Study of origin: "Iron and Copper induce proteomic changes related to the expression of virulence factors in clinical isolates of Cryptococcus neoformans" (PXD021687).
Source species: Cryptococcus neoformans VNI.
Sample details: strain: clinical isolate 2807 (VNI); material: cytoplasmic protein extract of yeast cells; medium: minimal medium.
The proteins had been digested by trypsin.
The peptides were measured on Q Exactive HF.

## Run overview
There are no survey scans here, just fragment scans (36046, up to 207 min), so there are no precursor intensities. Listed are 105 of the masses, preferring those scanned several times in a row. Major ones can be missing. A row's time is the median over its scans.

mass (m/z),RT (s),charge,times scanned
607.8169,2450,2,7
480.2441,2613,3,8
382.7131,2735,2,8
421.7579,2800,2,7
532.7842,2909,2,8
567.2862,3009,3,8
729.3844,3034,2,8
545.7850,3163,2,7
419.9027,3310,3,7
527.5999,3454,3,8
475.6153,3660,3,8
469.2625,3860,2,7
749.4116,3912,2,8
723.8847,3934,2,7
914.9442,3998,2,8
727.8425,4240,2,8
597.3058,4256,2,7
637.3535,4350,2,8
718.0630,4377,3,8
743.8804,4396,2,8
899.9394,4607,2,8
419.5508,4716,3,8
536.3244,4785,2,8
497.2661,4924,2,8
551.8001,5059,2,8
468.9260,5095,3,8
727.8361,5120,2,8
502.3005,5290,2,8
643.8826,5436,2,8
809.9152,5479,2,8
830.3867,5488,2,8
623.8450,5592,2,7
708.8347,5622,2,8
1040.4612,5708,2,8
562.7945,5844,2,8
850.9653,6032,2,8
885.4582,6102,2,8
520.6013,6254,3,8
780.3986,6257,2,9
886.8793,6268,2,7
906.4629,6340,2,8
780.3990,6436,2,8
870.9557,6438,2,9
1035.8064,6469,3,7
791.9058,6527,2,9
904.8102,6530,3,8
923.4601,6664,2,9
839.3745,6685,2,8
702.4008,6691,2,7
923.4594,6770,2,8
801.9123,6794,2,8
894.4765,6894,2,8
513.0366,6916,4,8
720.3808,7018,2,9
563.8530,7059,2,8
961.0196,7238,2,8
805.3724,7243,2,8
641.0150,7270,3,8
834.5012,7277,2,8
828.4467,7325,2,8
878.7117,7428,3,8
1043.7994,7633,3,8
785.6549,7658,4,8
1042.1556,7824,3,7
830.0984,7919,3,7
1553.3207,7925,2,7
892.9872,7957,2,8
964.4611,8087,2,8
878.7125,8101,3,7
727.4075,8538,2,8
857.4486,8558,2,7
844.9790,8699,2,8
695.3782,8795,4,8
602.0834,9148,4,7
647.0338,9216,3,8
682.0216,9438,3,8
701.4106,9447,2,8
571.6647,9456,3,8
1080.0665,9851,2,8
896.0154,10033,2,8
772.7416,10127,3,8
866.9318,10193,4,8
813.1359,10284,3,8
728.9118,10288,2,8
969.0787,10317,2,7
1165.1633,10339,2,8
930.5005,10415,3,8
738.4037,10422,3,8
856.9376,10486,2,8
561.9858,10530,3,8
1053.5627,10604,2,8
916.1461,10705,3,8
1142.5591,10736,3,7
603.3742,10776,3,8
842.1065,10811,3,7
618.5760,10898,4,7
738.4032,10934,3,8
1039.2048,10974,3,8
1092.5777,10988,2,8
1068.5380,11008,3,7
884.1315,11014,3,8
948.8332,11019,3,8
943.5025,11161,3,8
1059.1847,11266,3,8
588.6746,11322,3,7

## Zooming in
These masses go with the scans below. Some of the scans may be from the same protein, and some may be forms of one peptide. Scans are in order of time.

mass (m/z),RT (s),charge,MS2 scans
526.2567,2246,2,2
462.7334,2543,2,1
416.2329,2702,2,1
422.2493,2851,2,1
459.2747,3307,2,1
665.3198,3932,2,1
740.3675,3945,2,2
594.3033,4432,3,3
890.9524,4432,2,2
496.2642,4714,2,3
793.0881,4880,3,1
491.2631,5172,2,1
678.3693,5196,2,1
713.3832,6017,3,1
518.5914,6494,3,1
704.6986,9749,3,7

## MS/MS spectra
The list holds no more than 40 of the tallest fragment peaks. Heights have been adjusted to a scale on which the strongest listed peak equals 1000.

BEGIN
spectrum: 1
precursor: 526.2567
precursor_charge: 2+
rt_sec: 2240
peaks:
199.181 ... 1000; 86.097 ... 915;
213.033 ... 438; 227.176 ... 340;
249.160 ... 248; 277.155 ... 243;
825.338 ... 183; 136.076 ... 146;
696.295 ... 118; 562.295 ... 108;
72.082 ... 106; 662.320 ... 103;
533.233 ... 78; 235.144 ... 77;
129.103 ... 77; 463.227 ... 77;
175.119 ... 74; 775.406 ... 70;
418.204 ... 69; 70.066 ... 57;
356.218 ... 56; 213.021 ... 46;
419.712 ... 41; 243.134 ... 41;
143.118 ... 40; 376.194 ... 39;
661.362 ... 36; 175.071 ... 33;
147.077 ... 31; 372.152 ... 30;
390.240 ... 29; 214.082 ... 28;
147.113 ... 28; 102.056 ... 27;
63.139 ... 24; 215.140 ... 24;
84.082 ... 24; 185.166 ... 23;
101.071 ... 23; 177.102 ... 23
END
Assigned peaks: 175.119: y1 | 418.204: y3 | 533.233: y4 | 696.295: y5 | 825.338: y6 | 227.176: b2 | 356.218: b3 | 199.181: a2 | 215.140: internal-IE-CO | 243.134: internal-IE | 86.097: immonium L/I | 102.056: immonium E | 136.076: immonium Y
Best hit: LIEYDNER - very high
From: H/ACA ribonucleoprotein complex subunit CBF5 (CNAG_01168, J9VKI8)

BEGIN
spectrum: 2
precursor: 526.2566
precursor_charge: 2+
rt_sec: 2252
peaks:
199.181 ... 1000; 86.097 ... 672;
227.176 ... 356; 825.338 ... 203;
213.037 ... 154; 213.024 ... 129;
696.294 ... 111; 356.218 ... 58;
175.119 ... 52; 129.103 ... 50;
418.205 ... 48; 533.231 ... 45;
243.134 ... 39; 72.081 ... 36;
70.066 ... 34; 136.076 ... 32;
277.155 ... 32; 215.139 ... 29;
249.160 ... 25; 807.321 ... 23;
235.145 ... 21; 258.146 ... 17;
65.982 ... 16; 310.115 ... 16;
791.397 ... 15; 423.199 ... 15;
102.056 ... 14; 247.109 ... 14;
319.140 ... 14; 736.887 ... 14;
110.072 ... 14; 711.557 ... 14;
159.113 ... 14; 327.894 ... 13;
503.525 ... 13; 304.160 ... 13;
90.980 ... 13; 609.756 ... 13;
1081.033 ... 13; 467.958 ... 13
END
Same precursor as scan 1 and at about the same time. The peaks in common include scan 1's b2, b3, y1, y3, y4, y5 and y6.
Assigned peaks: 175.119: y1 | 304.160: y2 | 418.205: y3 | 533.231: y4 | 696.294: y5 | 825.338: y6 | 227.176: b2 | 356.218: b3 | 807.321: y6-H2O | 199.181: a2 | 215.139: internal-IE-CO | 243.134: internal-IE | 86.097: immonium L/I | 102.056: immonium E | 136.076: immonium Y
Best hit: LIEYDNER - very high
From: H/ACA ribonucleoprotein complex subunit CBF5 (CNAG_01168, J9VKI8)

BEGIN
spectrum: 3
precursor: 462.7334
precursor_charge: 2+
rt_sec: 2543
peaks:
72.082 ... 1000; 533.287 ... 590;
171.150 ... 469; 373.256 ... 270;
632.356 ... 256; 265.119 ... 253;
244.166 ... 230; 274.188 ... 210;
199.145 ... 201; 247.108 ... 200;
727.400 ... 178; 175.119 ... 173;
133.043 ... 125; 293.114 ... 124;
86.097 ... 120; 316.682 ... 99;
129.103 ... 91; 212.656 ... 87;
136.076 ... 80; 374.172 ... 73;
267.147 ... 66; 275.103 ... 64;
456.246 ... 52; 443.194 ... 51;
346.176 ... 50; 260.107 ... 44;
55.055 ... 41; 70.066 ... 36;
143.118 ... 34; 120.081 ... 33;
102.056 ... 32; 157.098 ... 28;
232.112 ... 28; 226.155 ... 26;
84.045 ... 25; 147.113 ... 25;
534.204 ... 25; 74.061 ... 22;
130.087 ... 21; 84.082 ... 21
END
Assigned peaks: 175.119: y1 | 274.188: y2 | 373.256: y3 | 533.287: y4 | 267.147: y4++ | 632.356: y5 | 316.682: y5++ | 293.114: b2 | 275.103: b2-H2O | 374.172: b3-H2O | 534.204: b4-H2O | 102.056: a1 | 265.119: a2 | 171.150: internal-VV-CO | 199.145: internal-VV | 232.112: internal-VC(cam)-CO | 260.107: internal-VC(cam) | 72.082: immonium V | 84.045: immonium E-H2O | 133.043: immonium C(cam) | 136.076: immonium Y
Best hit: EYVC(cam)VVR - very high
From: H/ACA ribonucleoprotein complex subunit CBF5 (CNAG_01168, J9VKI8)

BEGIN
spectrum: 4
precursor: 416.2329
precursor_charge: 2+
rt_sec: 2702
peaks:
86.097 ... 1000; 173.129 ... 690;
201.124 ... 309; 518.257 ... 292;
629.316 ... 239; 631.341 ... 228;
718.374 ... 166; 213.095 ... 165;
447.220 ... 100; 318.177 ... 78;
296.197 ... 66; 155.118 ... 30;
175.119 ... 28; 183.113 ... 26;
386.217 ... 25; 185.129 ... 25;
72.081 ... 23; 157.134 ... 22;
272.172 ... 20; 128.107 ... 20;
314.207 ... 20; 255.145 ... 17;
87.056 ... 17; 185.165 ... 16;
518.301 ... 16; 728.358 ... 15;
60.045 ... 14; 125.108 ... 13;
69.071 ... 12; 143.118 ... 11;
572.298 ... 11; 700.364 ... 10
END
Assigned peaks: 175.119: y1 | 518.257: y4 | 631.341: y5 | 201.124: b2 | 314.207: b3 | 183.113: b2-H2O | 296.197: b3-H2O | 173.129: a2 | 72.081: immonium V | 86.097: immonium L/I
Best hit: VTLEVDR - very low
From: WD-repeat protein (CNAG_01875, J9VXE0), if the peptide is right

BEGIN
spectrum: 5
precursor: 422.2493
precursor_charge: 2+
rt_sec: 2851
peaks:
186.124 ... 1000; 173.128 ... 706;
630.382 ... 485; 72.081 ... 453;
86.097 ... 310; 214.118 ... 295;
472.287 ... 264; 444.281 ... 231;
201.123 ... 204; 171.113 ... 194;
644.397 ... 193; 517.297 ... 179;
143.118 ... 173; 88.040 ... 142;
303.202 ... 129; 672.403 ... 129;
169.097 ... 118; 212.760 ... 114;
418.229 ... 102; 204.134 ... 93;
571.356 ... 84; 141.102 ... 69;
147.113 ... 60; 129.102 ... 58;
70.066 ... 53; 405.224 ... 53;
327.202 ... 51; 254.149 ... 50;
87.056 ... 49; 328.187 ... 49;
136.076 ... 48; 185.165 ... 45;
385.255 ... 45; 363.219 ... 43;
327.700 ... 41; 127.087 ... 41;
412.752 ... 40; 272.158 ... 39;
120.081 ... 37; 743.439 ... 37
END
Assigned peaks: 147.113: y1 | 204.134: y2 | 303.202: y3 | 418.229: y4 | 517.297: y5 | 630.382: y6 | 214.118: b2 | 327.202: b3 | 129.102: y1-H2O | 87.056: a1 | 186.124: a2 | 328.187: internal-LVD | 72.081: immonium V | 86.097: immonium L/I | 88.040: immonium D
Best hit: NVLVDVGK - very high
From: Metallo-beta-lactamase (CNAG_01669, J9VUD5)
Likely interfering peptide: VATVSLPR, charge 2, m/z 421.76; its peaks: 171.113: b2 | 272.158: b3 | 385.255: y3 | 472.287: y4 | 571.356: y5 | 672.403: y6 | 743.439: y7

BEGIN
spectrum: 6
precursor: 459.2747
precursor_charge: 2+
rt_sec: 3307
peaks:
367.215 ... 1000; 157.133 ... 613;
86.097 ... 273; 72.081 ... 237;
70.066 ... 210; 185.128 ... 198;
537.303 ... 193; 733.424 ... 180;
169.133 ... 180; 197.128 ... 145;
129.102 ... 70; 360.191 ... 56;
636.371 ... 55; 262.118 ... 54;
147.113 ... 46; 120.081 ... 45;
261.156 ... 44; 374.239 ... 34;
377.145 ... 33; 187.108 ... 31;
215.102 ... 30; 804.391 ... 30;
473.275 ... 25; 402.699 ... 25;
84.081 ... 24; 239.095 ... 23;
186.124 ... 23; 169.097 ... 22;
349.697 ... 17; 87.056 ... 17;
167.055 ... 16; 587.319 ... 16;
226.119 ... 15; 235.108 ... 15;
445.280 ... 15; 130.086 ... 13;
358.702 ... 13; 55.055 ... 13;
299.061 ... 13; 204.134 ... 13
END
Assigned peaks: 147.113: y1 | 261.156: y2 | 374.239: y3 | 537.303: y4 | 636.371: y5 | 733.424: y6 | 367.215: y6++ | 185.128: b2 | 129.102: y1-H2O | 130.086: y1-NH3 | 358.702: y6-NH3++ | 157.133: a2 | 169.133: internal-PV-CO | 197.128: internal-PV | 360.191: internal-PVY | 473.275: internal-IPVY | 587.319: internal-PVYLN | 70.066: immonium P | 72.081: immonium V | 84.081: immonium K-NH3 | 86.097: immonium L/I | 87.056: immonium N
Best hit: AIPVYLNK - very high
From: Metallo-beta-lactamase (CNAG_01669, J9VUD5)

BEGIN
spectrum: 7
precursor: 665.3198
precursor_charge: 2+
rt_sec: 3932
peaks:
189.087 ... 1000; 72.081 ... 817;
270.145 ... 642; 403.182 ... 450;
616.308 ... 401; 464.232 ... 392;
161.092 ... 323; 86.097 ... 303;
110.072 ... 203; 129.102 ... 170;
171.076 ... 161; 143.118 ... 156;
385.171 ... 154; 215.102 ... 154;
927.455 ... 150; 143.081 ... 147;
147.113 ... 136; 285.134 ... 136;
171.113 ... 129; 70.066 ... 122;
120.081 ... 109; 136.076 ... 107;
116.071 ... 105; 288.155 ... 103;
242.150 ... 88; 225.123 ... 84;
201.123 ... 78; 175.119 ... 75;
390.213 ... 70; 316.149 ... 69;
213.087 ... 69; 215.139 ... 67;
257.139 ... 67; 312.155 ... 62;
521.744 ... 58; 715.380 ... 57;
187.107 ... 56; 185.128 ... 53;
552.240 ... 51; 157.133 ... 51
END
Assigned peaks: 147.113: y1 | 390.213: y3 | 616.308: y5 | 715.380: y6 | 927.455: y8 | 464.232: y8++ | 521.744: y9++ | 189.087: b2 | 288.155: b3 | 403.182: b4 | 129.102: y1-H2O | 171.076: b2-H2O | 270.145: b3-H2O | 385.171: b4-H2O | 161.092: a2 | 187.107: internal-VD-CO | 201.123: internal-TV | 213.087: internal-DP | 215.102: internal-VD | 312.155: internal-VDP | 316.149: internal-TVD | 70.066: immonium P | 72.081: immonium V
Best hit: STVDPDVPEGWK - very high
From: Metallo-beta-lactamase (CNAG_01669, J9VUD5)

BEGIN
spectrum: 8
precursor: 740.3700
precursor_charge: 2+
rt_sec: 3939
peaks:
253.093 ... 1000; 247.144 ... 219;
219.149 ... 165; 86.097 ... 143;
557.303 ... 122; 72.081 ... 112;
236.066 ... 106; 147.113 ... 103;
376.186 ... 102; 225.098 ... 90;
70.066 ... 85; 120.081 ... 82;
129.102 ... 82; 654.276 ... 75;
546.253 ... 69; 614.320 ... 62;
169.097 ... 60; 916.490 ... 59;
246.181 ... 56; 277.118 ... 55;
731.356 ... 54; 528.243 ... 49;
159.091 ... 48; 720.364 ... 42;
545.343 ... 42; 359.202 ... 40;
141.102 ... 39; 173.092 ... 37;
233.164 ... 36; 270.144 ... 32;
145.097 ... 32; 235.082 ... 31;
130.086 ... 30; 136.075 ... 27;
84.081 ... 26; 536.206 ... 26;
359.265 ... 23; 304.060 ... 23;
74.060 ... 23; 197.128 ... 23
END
Assigned peaks: 147.113: y1 | 246.181: y2 | 359.265: y3 | 545.343: y4 | 614.320: y11++ | 253.093: b2 | 536.206: b5 | 129.102: y1-H2O | 130.086: y1-NH3 | 235.082: b2-H2O | 225.098: a2 | 731.356: p-H2O++ | 70.066: immonium P | 72.081: immonium V | 84.081: immonium K-NH3 | 86.097: immonium L/I | 159.091: immonium W
Best hit: DHPDAAQAEWLVK - high
From: Metallo-beta-lactamase (CNAG_01669, J9VUD5)

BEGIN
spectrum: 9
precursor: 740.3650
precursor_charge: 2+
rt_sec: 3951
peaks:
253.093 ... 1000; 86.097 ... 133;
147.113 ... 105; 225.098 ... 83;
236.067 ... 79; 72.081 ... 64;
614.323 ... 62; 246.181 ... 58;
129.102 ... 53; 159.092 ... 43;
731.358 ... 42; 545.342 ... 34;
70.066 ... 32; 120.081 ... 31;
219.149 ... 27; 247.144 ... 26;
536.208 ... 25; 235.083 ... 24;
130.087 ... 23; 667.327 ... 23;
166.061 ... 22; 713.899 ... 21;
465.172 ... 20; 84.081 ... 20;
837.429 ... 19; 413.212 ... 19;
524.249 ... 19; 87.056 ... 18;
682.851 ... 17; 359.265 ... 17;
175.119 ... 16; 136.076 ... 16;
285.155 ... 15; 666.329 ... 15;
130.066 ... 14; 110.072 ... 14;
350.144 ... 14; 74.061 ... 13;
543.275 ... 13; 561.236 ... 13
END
Same precursor as scan 8 and at about the same time. Recurring here: scan 8's b2, b5, y1, y2, y3, y4 and y11++.
Assigned peaks: 147.113: y1 | 246.181: y2 | 359.265: y3 | 545.342: y4 | 614.323: y11++ | 682.851: y12++ | 253.093: b2 | 350.144: b3 | 465.172: b4 | 536.208: b5 | 561.236: b10++ | 129.102: y1-H2O | 130.087: y1-NH3 | 235.083: b2-H2O | 225.098: a2 | 731.358: p-H2O++ | 70.066: immonium P | 72.081: immonium V | 84.081: immonium K-NH3 | 86.097: immonium L/I | 110.072: immonium H | 159.092: immonium W
Best hit: DHPDAAQAEWLVK - very high
From: Metallo-beta-lactamase (CNAG_01669, J9VUD5)

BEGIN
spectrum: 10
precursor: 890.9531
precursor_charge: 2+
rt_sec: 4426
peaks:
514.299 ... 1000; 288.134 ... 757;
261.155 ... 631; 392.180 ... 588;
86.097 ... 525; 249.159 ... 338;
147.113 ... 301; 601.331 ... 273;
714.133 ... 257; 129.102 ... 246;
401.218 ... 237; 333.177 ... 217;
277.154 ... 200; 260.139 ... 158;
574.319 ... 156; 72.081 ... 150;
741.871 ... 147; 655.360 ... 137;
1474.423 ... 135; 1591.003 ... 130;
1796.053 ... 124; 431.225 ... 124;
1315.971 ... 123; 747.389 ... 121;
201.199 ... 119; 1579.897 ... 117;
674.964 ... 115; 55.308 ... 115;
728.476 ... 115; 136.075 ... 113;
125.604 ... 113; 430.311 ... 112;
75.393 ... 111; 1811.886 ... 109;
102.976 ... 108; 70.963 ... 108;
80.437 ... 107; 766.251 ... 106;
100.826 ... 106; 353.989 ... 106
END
Assigned peaks: 147.113: y1 | 261.155: y2 | 514.299: y5 | 601.331: y6 | 747.389: y14++ | 288.134: b2 | 401.218: b3 | 129.102: y1-H2O | 260.139: a2 | 72.081: immonium V | 86.097: immonium L/I
Best hit: TWLSNIEQHASPGVNK - high
From: GTP-binding protein ypt2 (CNAG_02817, J9VKC4)

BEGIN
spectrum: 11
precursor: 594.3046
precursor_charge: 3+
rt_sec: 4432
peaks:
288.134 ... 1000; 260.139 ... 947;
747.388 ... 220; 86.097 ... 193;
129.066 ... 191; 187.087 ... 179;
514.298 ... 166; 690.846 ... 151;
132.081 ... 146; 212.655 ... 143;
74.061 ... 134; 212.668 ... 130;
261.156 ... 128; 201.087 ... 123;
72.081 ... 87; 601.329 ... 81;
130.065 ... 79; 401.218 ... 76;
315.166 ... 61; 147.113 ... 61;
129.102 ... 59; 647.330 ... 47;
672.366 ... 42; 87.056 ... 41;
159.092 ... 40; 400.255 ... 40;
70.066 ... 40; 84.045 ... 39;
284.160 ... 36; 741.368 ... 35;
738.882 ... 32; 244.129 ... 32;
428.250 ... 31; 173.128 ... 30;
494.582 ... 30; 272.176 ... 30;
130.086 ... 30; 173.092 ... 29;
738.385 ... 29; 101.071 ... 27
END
Same neutral mass as scan 10, in a different charge state and at about the same time. The peaks in common include scan 10's b2, b3, y1, y2, y5, y6 and y14++.
Assigned peaks: 147.113: y1 | 74.061: y1++ | 261.156: y2 | 514.298: y5 | 601.329: y6 | 672.366: y7 | 647.330: y12++ | 690.846: y13++ | 747.388: y14++ | 288.134: b2 | 401.218: b3 | 129.102: y1-H2O | 130.086: y1-NH3 | 244.129: y2-NH3 | 738.385: y14-H2O++ | 738.882: y14-NH3++ | 260.139: a2 | 315.166: internal-LSN | 428.250: internal-LSNI | 70.066: immonium P | 72.081: immonium V | 84.045: immonium E-H2O | 86.097: immonium L/I | 87.056: immonium N | 101.071: immonium Q | 159.092: immonium W
Best hit: TWLSNIEQHASPGVNK - very high
From: GTP-binding protein ypt2 (CNAG_02817, J9VKC4)

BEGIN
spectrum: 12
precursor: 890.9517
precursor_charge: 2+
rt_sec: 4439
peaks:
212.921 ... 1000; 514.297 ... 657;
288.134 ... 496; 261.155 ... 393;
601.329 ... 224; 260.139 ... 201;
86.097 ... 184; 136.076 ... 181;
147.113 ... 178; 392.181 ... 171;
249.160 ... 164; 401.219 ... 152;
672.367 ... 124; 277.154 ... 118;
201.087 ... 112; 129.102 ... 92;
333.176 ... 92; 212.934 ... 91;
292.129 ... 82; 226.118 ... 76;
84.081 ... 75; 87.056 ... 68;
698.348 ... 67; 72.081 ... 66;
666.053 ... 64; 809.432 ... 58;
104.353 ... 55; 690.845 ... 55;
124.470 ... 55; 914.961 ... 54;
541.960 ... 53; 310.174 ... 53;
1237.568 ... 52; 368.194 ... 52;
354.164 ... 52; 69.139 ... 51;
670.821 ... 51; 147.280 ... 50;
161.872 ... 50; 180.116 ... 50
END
The same precursor as scan 10 and at about the same time. Recurring here: that scan's b2, b3, y1, y2, y5 and y6.
Assigned peaks: 147.113: y1 | 261.155: y2 | 514.297: y5 | 601.329: y6 | 672.367: y7 | 809.432: y8 | 690.845: y13++ | 288.134: b2 | 401.219: b3 | 129.102: y1-H2O | 698.348: b6-NH3 | 260.139: a2 | 368.194: internal-PGVN | 72.081: immonium V | 84.081: immonium K-NH3 | 86.097: immonium L/I | 87.056: immonium N
Best hit: TWLSNIEQHASPGVNK - very high
From: GTP-binding protein ypt2 (CNAG_02817, J9VKC4)

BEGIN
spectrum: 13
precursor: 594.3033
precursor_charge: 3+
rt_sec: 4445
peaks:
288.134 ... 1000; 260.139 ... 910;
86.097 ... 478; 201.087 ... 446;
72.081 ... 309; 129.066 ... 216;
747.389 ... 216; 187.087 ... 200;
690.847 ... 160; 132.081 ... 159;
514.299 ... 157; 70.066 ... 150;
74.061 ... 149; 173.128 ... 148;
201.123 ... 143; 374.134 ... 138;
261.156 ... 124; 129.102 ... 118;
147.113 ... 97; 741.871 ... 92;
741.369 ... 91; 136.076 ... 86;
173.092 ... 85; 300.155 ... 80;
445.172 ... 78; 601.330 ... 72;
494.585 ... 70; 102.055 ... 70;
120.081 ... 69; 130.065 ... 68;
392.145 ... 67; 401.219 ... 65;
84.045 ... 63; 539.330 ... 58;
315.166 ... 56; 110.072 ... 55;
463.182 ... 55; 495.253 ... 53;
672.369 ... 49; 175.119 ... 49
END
Same neutral mass as scan 12, at another charge and at about the same time. Recurring here: scan 12's b2, b3, y1, y2, y5, y6, y7 and y13++.
Assigned peaks: 147.113: y1 | 74.061: y1++ | 261.156: y2 | 514.299: y5 | 601.330: y6 | 672.369: y7 | 690.847: y13++ | 747.389: y14++ | 288.134: b2 | 401.219: b3 | 129.102: y1-H2O | 260.139: a2 | 173.128: internal-LS-CO | 201.123: internal-LS | 315.166: internal-LSN | 70.066: immonium P | 72.081: immonium V | 84.045: immonium E-H2O | 86.097: immonium L/I | 102.055: immonium E | 110.072: immonium H
Best hit: TWLSNIEQHASPGVNK - high
From: GTP-binding protein ypt2 (CNAG_02817, J9VKC4)

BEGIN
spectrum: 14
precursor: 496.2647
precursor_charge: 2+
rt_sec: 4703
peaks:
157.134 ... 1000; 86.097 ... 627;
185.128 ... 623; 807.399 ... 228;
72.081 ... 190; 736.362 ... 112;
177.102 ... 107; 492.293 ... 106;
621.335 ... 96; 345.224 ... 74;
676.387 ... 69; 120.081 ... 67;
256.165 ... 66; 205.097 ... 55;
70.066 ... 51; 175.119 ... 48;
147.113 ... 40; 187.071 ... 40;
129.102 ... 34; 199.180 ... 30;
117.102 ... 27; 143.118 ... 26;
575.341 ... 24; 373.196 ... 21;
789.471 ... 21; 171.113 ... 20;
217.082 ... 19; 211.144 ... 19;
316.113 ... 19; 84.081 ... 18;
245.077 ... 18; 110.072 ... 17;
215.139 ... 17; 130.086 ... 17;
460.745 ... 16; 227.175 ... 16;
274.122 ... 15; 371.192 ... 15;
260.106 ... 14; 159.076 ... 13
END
Assigned peaks: 175.119: y1 | 345.224: y3 | 492.293: y4 | 621.335: y5 | 736.362: y6 | 807.399: y7 | 460.745: y8++ | 185.128: b2 | 256.165: b3 | 371.192: b4 | 157.134: a2 | 143.118: internal-GL-CO | 159.076: internal-AD-CO | 171.113: internal-GL | 177.102: internal-FG-CO | 187.071: internal-AD | 205.097: internal-FG | 217.082: internal-DE-CO | 245.077: internal-DE | 316.113: internal-ADE | 86.097: immonium L/I | 120.081: immonium F
Best hit: ALADEFGLR - very high
From: GTP-binding protein ypt2 (CNAG_02817, J9VKC4)

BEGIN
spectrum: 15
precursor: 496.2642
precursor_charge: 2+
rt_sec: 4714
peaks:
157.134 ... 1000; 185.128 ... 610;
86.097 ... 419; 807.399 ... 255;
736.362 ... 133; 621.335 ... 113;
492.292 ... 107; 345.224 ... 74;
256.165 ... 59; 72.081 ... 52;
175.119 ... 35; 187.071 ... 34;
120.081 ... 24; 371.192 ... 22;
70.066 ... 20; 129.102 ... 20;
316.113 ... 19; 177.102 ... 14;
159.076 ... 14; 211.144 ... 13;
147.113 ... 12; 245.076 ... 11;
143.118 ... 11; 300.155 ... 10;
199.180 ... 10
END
Same precursor as scan 14 and at about the same time. Recurring here: that scan's b3, b4, y1, y3, y4, y5, y6 and y7.
Assigned peaks: 175.119: y1 | 345.224: y3 | 492.292: y4 | 621.335: y5 | 736.362: y6 | 807.399: y7 | 185.128: b2 | 256.165: b3 | 371.192: b4 | 157.134: a2 | 159.076: internal-AD-CO | 187.071: internal-AD | 245.076: internal-DE | 300.155: internal-LAD | 316.113: internal-ADE | 86.097: immonium L/I | 120.081: immonium F
Best hit: ALADEFGLR - very high
From: GTP-binding protein ypt2 (CNAG_02817, J9VKC4)

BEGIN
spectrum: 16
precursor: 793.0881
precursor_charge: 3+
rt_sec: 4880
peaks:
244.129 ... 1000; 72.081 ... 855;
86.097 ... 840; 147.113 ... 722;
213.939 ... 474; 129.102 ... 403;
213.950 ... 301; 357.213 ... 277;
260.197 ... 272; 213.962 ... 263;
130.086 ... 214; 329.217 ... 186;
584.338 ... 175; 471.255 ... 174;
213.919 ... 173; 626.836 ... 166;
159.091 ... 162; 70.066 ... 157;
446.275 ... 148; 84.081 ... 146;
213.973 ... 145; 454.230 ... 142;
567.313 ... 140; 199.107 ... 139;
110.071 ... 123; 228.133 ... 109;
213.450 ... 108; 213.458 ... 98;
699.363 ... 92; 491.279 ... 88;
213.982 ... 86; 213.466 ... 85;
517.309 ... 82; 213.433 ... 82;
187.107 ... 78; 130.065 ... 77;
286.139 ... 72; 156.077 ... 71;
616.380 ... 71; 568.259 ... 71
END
Assigned peaks: 147.113: y1 | 260.197: y2 | 446.275: y3 | 517.309: y4 | 616.380: y5 | 491.279: y8++ | 626.836: y11++ | 244.129: b3 | 357.213: b4 | 471.255: b5 | 584.338: b6 | 699.363: b7 | 129.102: y1-H2O | 130.086: y1-NH3 | 454.230: b5-NH3 | 567.313: b6-NH3 | 329.217: a4 | 228.133: internal-IN | 70.066: immonium P | 72.081: immonium V | 84.081: immonium K-NH3 | 86.097: immonium L/I | 110.071: immonium H | 159.091: immonium W
Best hit: SGVINLDKPSNPSSHEVVAWLK - very high
From: H/ACA ribonucleoprotein complex subunit CBF5 (CNAG_01168, J9VKI8)

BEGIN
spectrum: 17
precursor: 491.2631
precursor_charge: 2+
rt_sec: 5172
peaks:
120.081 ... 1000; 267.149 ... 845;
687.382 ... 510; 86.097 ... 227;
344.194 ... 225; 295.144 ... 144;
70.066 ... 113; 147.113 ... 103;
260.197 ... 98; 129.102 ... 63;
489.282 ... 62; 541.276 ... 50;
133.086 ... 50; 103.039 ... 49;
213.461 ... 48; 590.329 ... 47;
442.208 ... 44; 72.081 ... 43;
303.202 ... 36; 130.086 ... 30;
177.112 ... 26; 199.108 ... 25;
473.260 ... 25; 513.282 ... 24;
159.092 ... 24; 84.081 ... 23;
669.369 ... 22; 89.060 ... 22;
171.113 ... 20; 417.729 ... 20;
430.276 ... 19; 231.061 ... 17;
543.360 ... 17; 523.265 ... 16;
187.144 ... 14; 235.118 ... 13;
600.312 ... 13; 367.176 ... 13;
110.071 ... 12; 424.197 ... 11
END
Assigned peaks: 147.113: y1 | 303.202: y3 | 489.282: y4 | 590.329: y5 | 687.382: y6 | 344.194: y6++ | 417.729: y7++ | 295.144: b2 | 129.102: y1-H2O | 130.086: y1-NH3 | 669.369: y6-H2O | 267.149: a2 | 171.113: internal-PT-CO | 199.108: internal-PT | 442.208: internal-PTWG | 541.276: internal-PTWGV | 70.066: immonium P | 72.081: immonium V | 84.081: immonium K-NH3 | 120.081: immonium F | 159.092: immonium W
Best hit: FFPTWGVK - very high
From: Metallo-beta-lactamase (CNAG_01669, J9VUD5)

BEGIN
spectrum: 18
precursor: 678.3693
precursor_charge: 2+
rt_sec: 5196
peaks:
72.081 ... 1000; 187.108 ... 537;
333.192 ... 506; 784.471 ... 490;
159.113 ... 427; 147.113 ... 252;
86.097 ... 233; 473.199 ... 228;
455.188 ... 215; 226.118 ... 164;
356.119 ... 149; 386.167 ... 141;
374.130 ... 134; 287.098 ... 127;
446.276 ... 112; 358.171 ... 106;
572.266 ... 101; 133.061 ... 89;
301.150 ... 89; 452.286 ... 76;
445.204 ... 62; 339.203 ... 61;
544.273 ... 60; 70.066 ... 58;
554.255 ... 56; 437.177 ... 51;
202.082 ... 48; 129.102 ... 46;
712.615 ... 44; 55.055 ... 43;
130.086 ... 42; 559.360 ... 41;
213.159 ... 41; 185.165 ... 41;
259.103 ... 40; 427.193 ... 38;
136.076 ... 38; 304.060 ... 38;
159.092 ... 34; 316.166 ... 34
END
Assigned peaks: 147.113: y1 | 333.192: y2 | 446.276: y3 | 559.360: y4 | 784.471: y6 | 187.108: b2 | 301.150: b4 | 358.171: b5 | 473.199: b6 | 572.266: b7 | 129.102: y1-H2O | 130.086: y1-NH3 | 316.166: y2-NH3 | 226.118: b3-H2O | 455.188: b6-H2O | 554.255: b7-H2O | 159.113: a2 | 445.204: a6 | 544.273: a7 | 202.082: internal-SGG | 259.103: internal-SGGG | 287.098: internal-GGGD | 339.203: internal-PQL | 452.286: internal-PQLI | 70.066: immonium P | 72.081: immonium V | 86.097: immonium L/I | 159.092: immonium W
Best hit: VSGGGDVPQLIWK - very high
From: Metallo-beta-lactamase (CNAG_01669, J9VUD5)

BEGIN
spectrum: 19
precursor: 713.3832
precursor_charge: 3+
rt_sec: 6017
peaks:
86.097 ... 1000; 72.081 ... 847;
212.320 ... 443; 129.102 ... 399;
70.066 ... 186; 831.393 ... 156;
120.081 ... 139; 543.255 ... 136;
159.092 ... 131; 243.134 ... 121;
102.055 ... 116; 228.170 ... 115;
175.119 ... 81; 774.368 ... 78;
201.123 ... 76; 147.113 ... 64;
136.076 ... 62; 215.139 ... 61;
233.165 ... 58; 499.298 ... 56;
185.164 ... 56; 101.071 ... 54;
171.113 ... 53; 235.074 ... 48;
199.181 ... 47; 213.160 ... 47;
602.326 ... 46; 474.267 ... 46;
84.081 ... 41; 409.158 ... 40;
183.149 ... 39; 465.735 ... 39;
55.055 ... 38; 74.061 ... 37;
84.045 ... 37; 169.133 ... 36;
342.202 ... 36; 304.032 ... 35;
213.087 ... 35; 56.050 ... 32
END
Assigned peaks: 175.119: y1 | 474.267: y4 | 602.326: y5 | 774.368: y7 | 831.393: y8 | 465.735: y9++ | 228.170: b2 | 171.113: internal-GL | 185.164: internal-LV-CO | 213.160: internal-LV | 215.139: internal-IE-CO | 243.134: internal-IE | 342.202: internal-VIE | 70.066: immonium P | 72.081: immonium V | 84.045: immonium E-H2O | 84.081: immonium K-NH3 | 86.097: immonium L/I | 101.071: immonium Q | 102.055: immonium E | 159.092: immonium W
Best hit: VKPAWDGLVIEVGGDQGLER - high
From: Metallo-beta-lactamase (CNAG_01669, J9VUD5)

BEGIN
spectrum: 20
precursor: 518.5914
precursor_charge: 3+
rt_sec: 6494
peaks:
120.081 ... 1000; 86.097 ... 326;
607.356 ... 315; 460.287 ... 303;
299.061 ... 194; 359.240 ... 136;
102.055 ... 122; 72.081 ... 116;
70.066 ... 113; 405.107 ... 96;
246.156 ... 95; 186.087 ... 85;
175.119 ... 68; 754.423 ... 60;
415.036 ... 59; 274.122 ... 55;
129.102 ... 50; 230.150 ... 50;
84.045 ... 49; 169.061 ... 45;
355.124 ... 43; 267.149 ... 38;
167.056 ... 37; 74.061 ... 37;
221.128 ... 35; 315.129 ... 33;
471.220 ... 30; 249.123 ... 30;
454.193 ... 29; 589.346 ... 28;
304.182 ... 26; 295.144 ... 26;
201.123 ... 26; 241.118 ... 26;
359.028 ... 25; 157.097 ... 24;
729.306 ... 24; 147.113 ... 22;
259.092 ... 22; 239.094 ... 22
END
Assigned peaks: 175.119: y1 | 246.156: y2 | 359.240: y3 | 460.287: y4 | 607.356: y5 | 304.182: y5++ | 754.423: y6 | 186.087: b2 | 315.129: b3 | 471.220: b5 | 729.306: b7 | 589.346: y5-H2O | 169.061: b2-NH3 | 355.124: b4-NH3 | 454.193: b5-NH3 | 129.102: internal-GV-CO | 157.097: internal-GV | 221.128: internal-FT-CO | 249.123: internal-FT | 259.092: internal-EE | 267.149: internal-FF-CO | 295.144: internal-FF | 72.081: immonium V | 74.061: immonium T | 84.045: immonium E-H2O | 86.097: immonium L/I | 102.055: immonium E | 120.081: immonium F
Best hit: ANEGVEEAFFTLAR - very high
From: GTP-binding protein ypt2 (CNAG_02817, J9VKC4)

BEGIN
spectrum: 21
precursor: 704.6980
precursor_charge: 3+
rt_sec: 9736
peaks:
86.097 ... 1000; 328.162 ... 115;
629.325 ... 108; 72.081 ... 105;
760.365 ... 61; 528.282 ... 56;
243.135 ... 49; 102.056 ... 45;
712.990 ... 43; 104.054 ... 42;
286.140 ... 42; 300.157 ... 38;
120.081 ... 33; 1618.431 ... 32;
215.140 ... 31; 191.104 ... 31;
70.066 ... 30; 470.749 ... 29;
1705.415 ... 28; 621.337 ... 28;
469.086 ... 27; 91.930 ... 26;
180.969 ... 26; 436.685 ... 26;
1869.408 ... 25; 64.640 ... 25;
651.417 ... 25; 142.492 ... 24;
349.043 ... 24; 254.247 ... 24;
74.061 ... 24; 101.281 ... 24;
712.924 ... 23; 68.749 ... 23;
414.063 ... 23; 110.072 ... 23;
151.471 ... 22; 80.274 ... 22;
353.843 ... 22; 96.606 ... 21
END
Assigned peaks: none made
Best hit: not identified

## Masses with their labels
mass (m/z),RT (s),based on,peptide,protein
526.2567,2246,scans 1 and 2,LIEYDNER,H/ACA ribonucleoprotein complex subunit CBF5 (J9VKI8)
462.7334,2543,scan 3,EYVC(cam)VVR,H/ACA ribonucleoprotein complex subunit CBF5 (J9VKI8)
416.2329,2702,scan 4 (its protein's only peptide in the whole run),VTLEVDR (only a guess),"WD-repeat protein (J9VXE0), if the peptide is right (rests on one peptide)"
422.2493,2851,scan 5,NVLVDVGK,Metallo-beta-lactamase (J9VUD5)
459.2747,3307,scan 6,AIPVYLNK,Metallo-beta-lactamase (J9VUD5)
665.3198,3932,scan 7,STVDPDVPEGWK,Metallo-beta-lactamase (J9VUD5)
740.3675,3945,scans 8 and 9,DHPDAAQAEWLVK,Metallo-beta-lactamase (J9VUD5)
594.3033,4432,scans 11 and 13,TWLSNIEQHASPGVNK,GTP-binding protein ypt2 (J9VKC4)
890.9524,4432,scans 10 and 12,TWLSNIEQHASPGVNK,GTP-binding protein ypt2 (J9VKC4)
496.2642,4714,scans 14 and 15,ALADEFGLR,GTP-binding protein ypt2 (J9VKC4)
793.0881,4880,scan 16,SGVINLDKPSNPSSHEVVAWLK,H/ACA ribonucleoprotein complex subunit CBF5 (J9VKI8)
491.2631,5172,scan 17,FFPTWGVK,Metallo-beta-lactamase (J9VUD5)
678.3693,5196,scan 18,VSGGGDVPQLIWK,Metallo-beta-lactamase (J9VUD5)
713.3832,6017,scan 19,VKPAWDGLVIEVGGDQGLER,Metallo-beta-lactamase (J9VUD5)
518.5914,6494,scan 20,ANEGVEEAFFTLAR,GTP-binding protein ypt2 (J9VKC4)
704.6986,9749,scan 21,unknown,-

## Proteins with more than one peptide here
- Scans 1, 2, 3 and 16: 3 peptides of H/ACA ribonucleoprotein complex subunit CBF5 (CNAG_01168, J9VKI8). These scans cover residues 76-97, 139-145 and 191-198 of its 503 residues.
- Scans 5, 6, 7, 8, 9, 17, 18 and 19: 7 peptides of Metallo-beta-lactamase (CNAG_01669, J9VUD5). These scans cover residues 87-98, 119-126, 135-142, 173-180, 199-211, 414-426 and 452-471 of its 481 residues.
- Scans 10, 11, 12, 13, 14, 15 and 20: 3 peptides of GTP-binding protein ypt2 (CNAG_02817, J9VKC4). These scans cover residues 105-120, 142-150 and 158-171 of its 211 residues.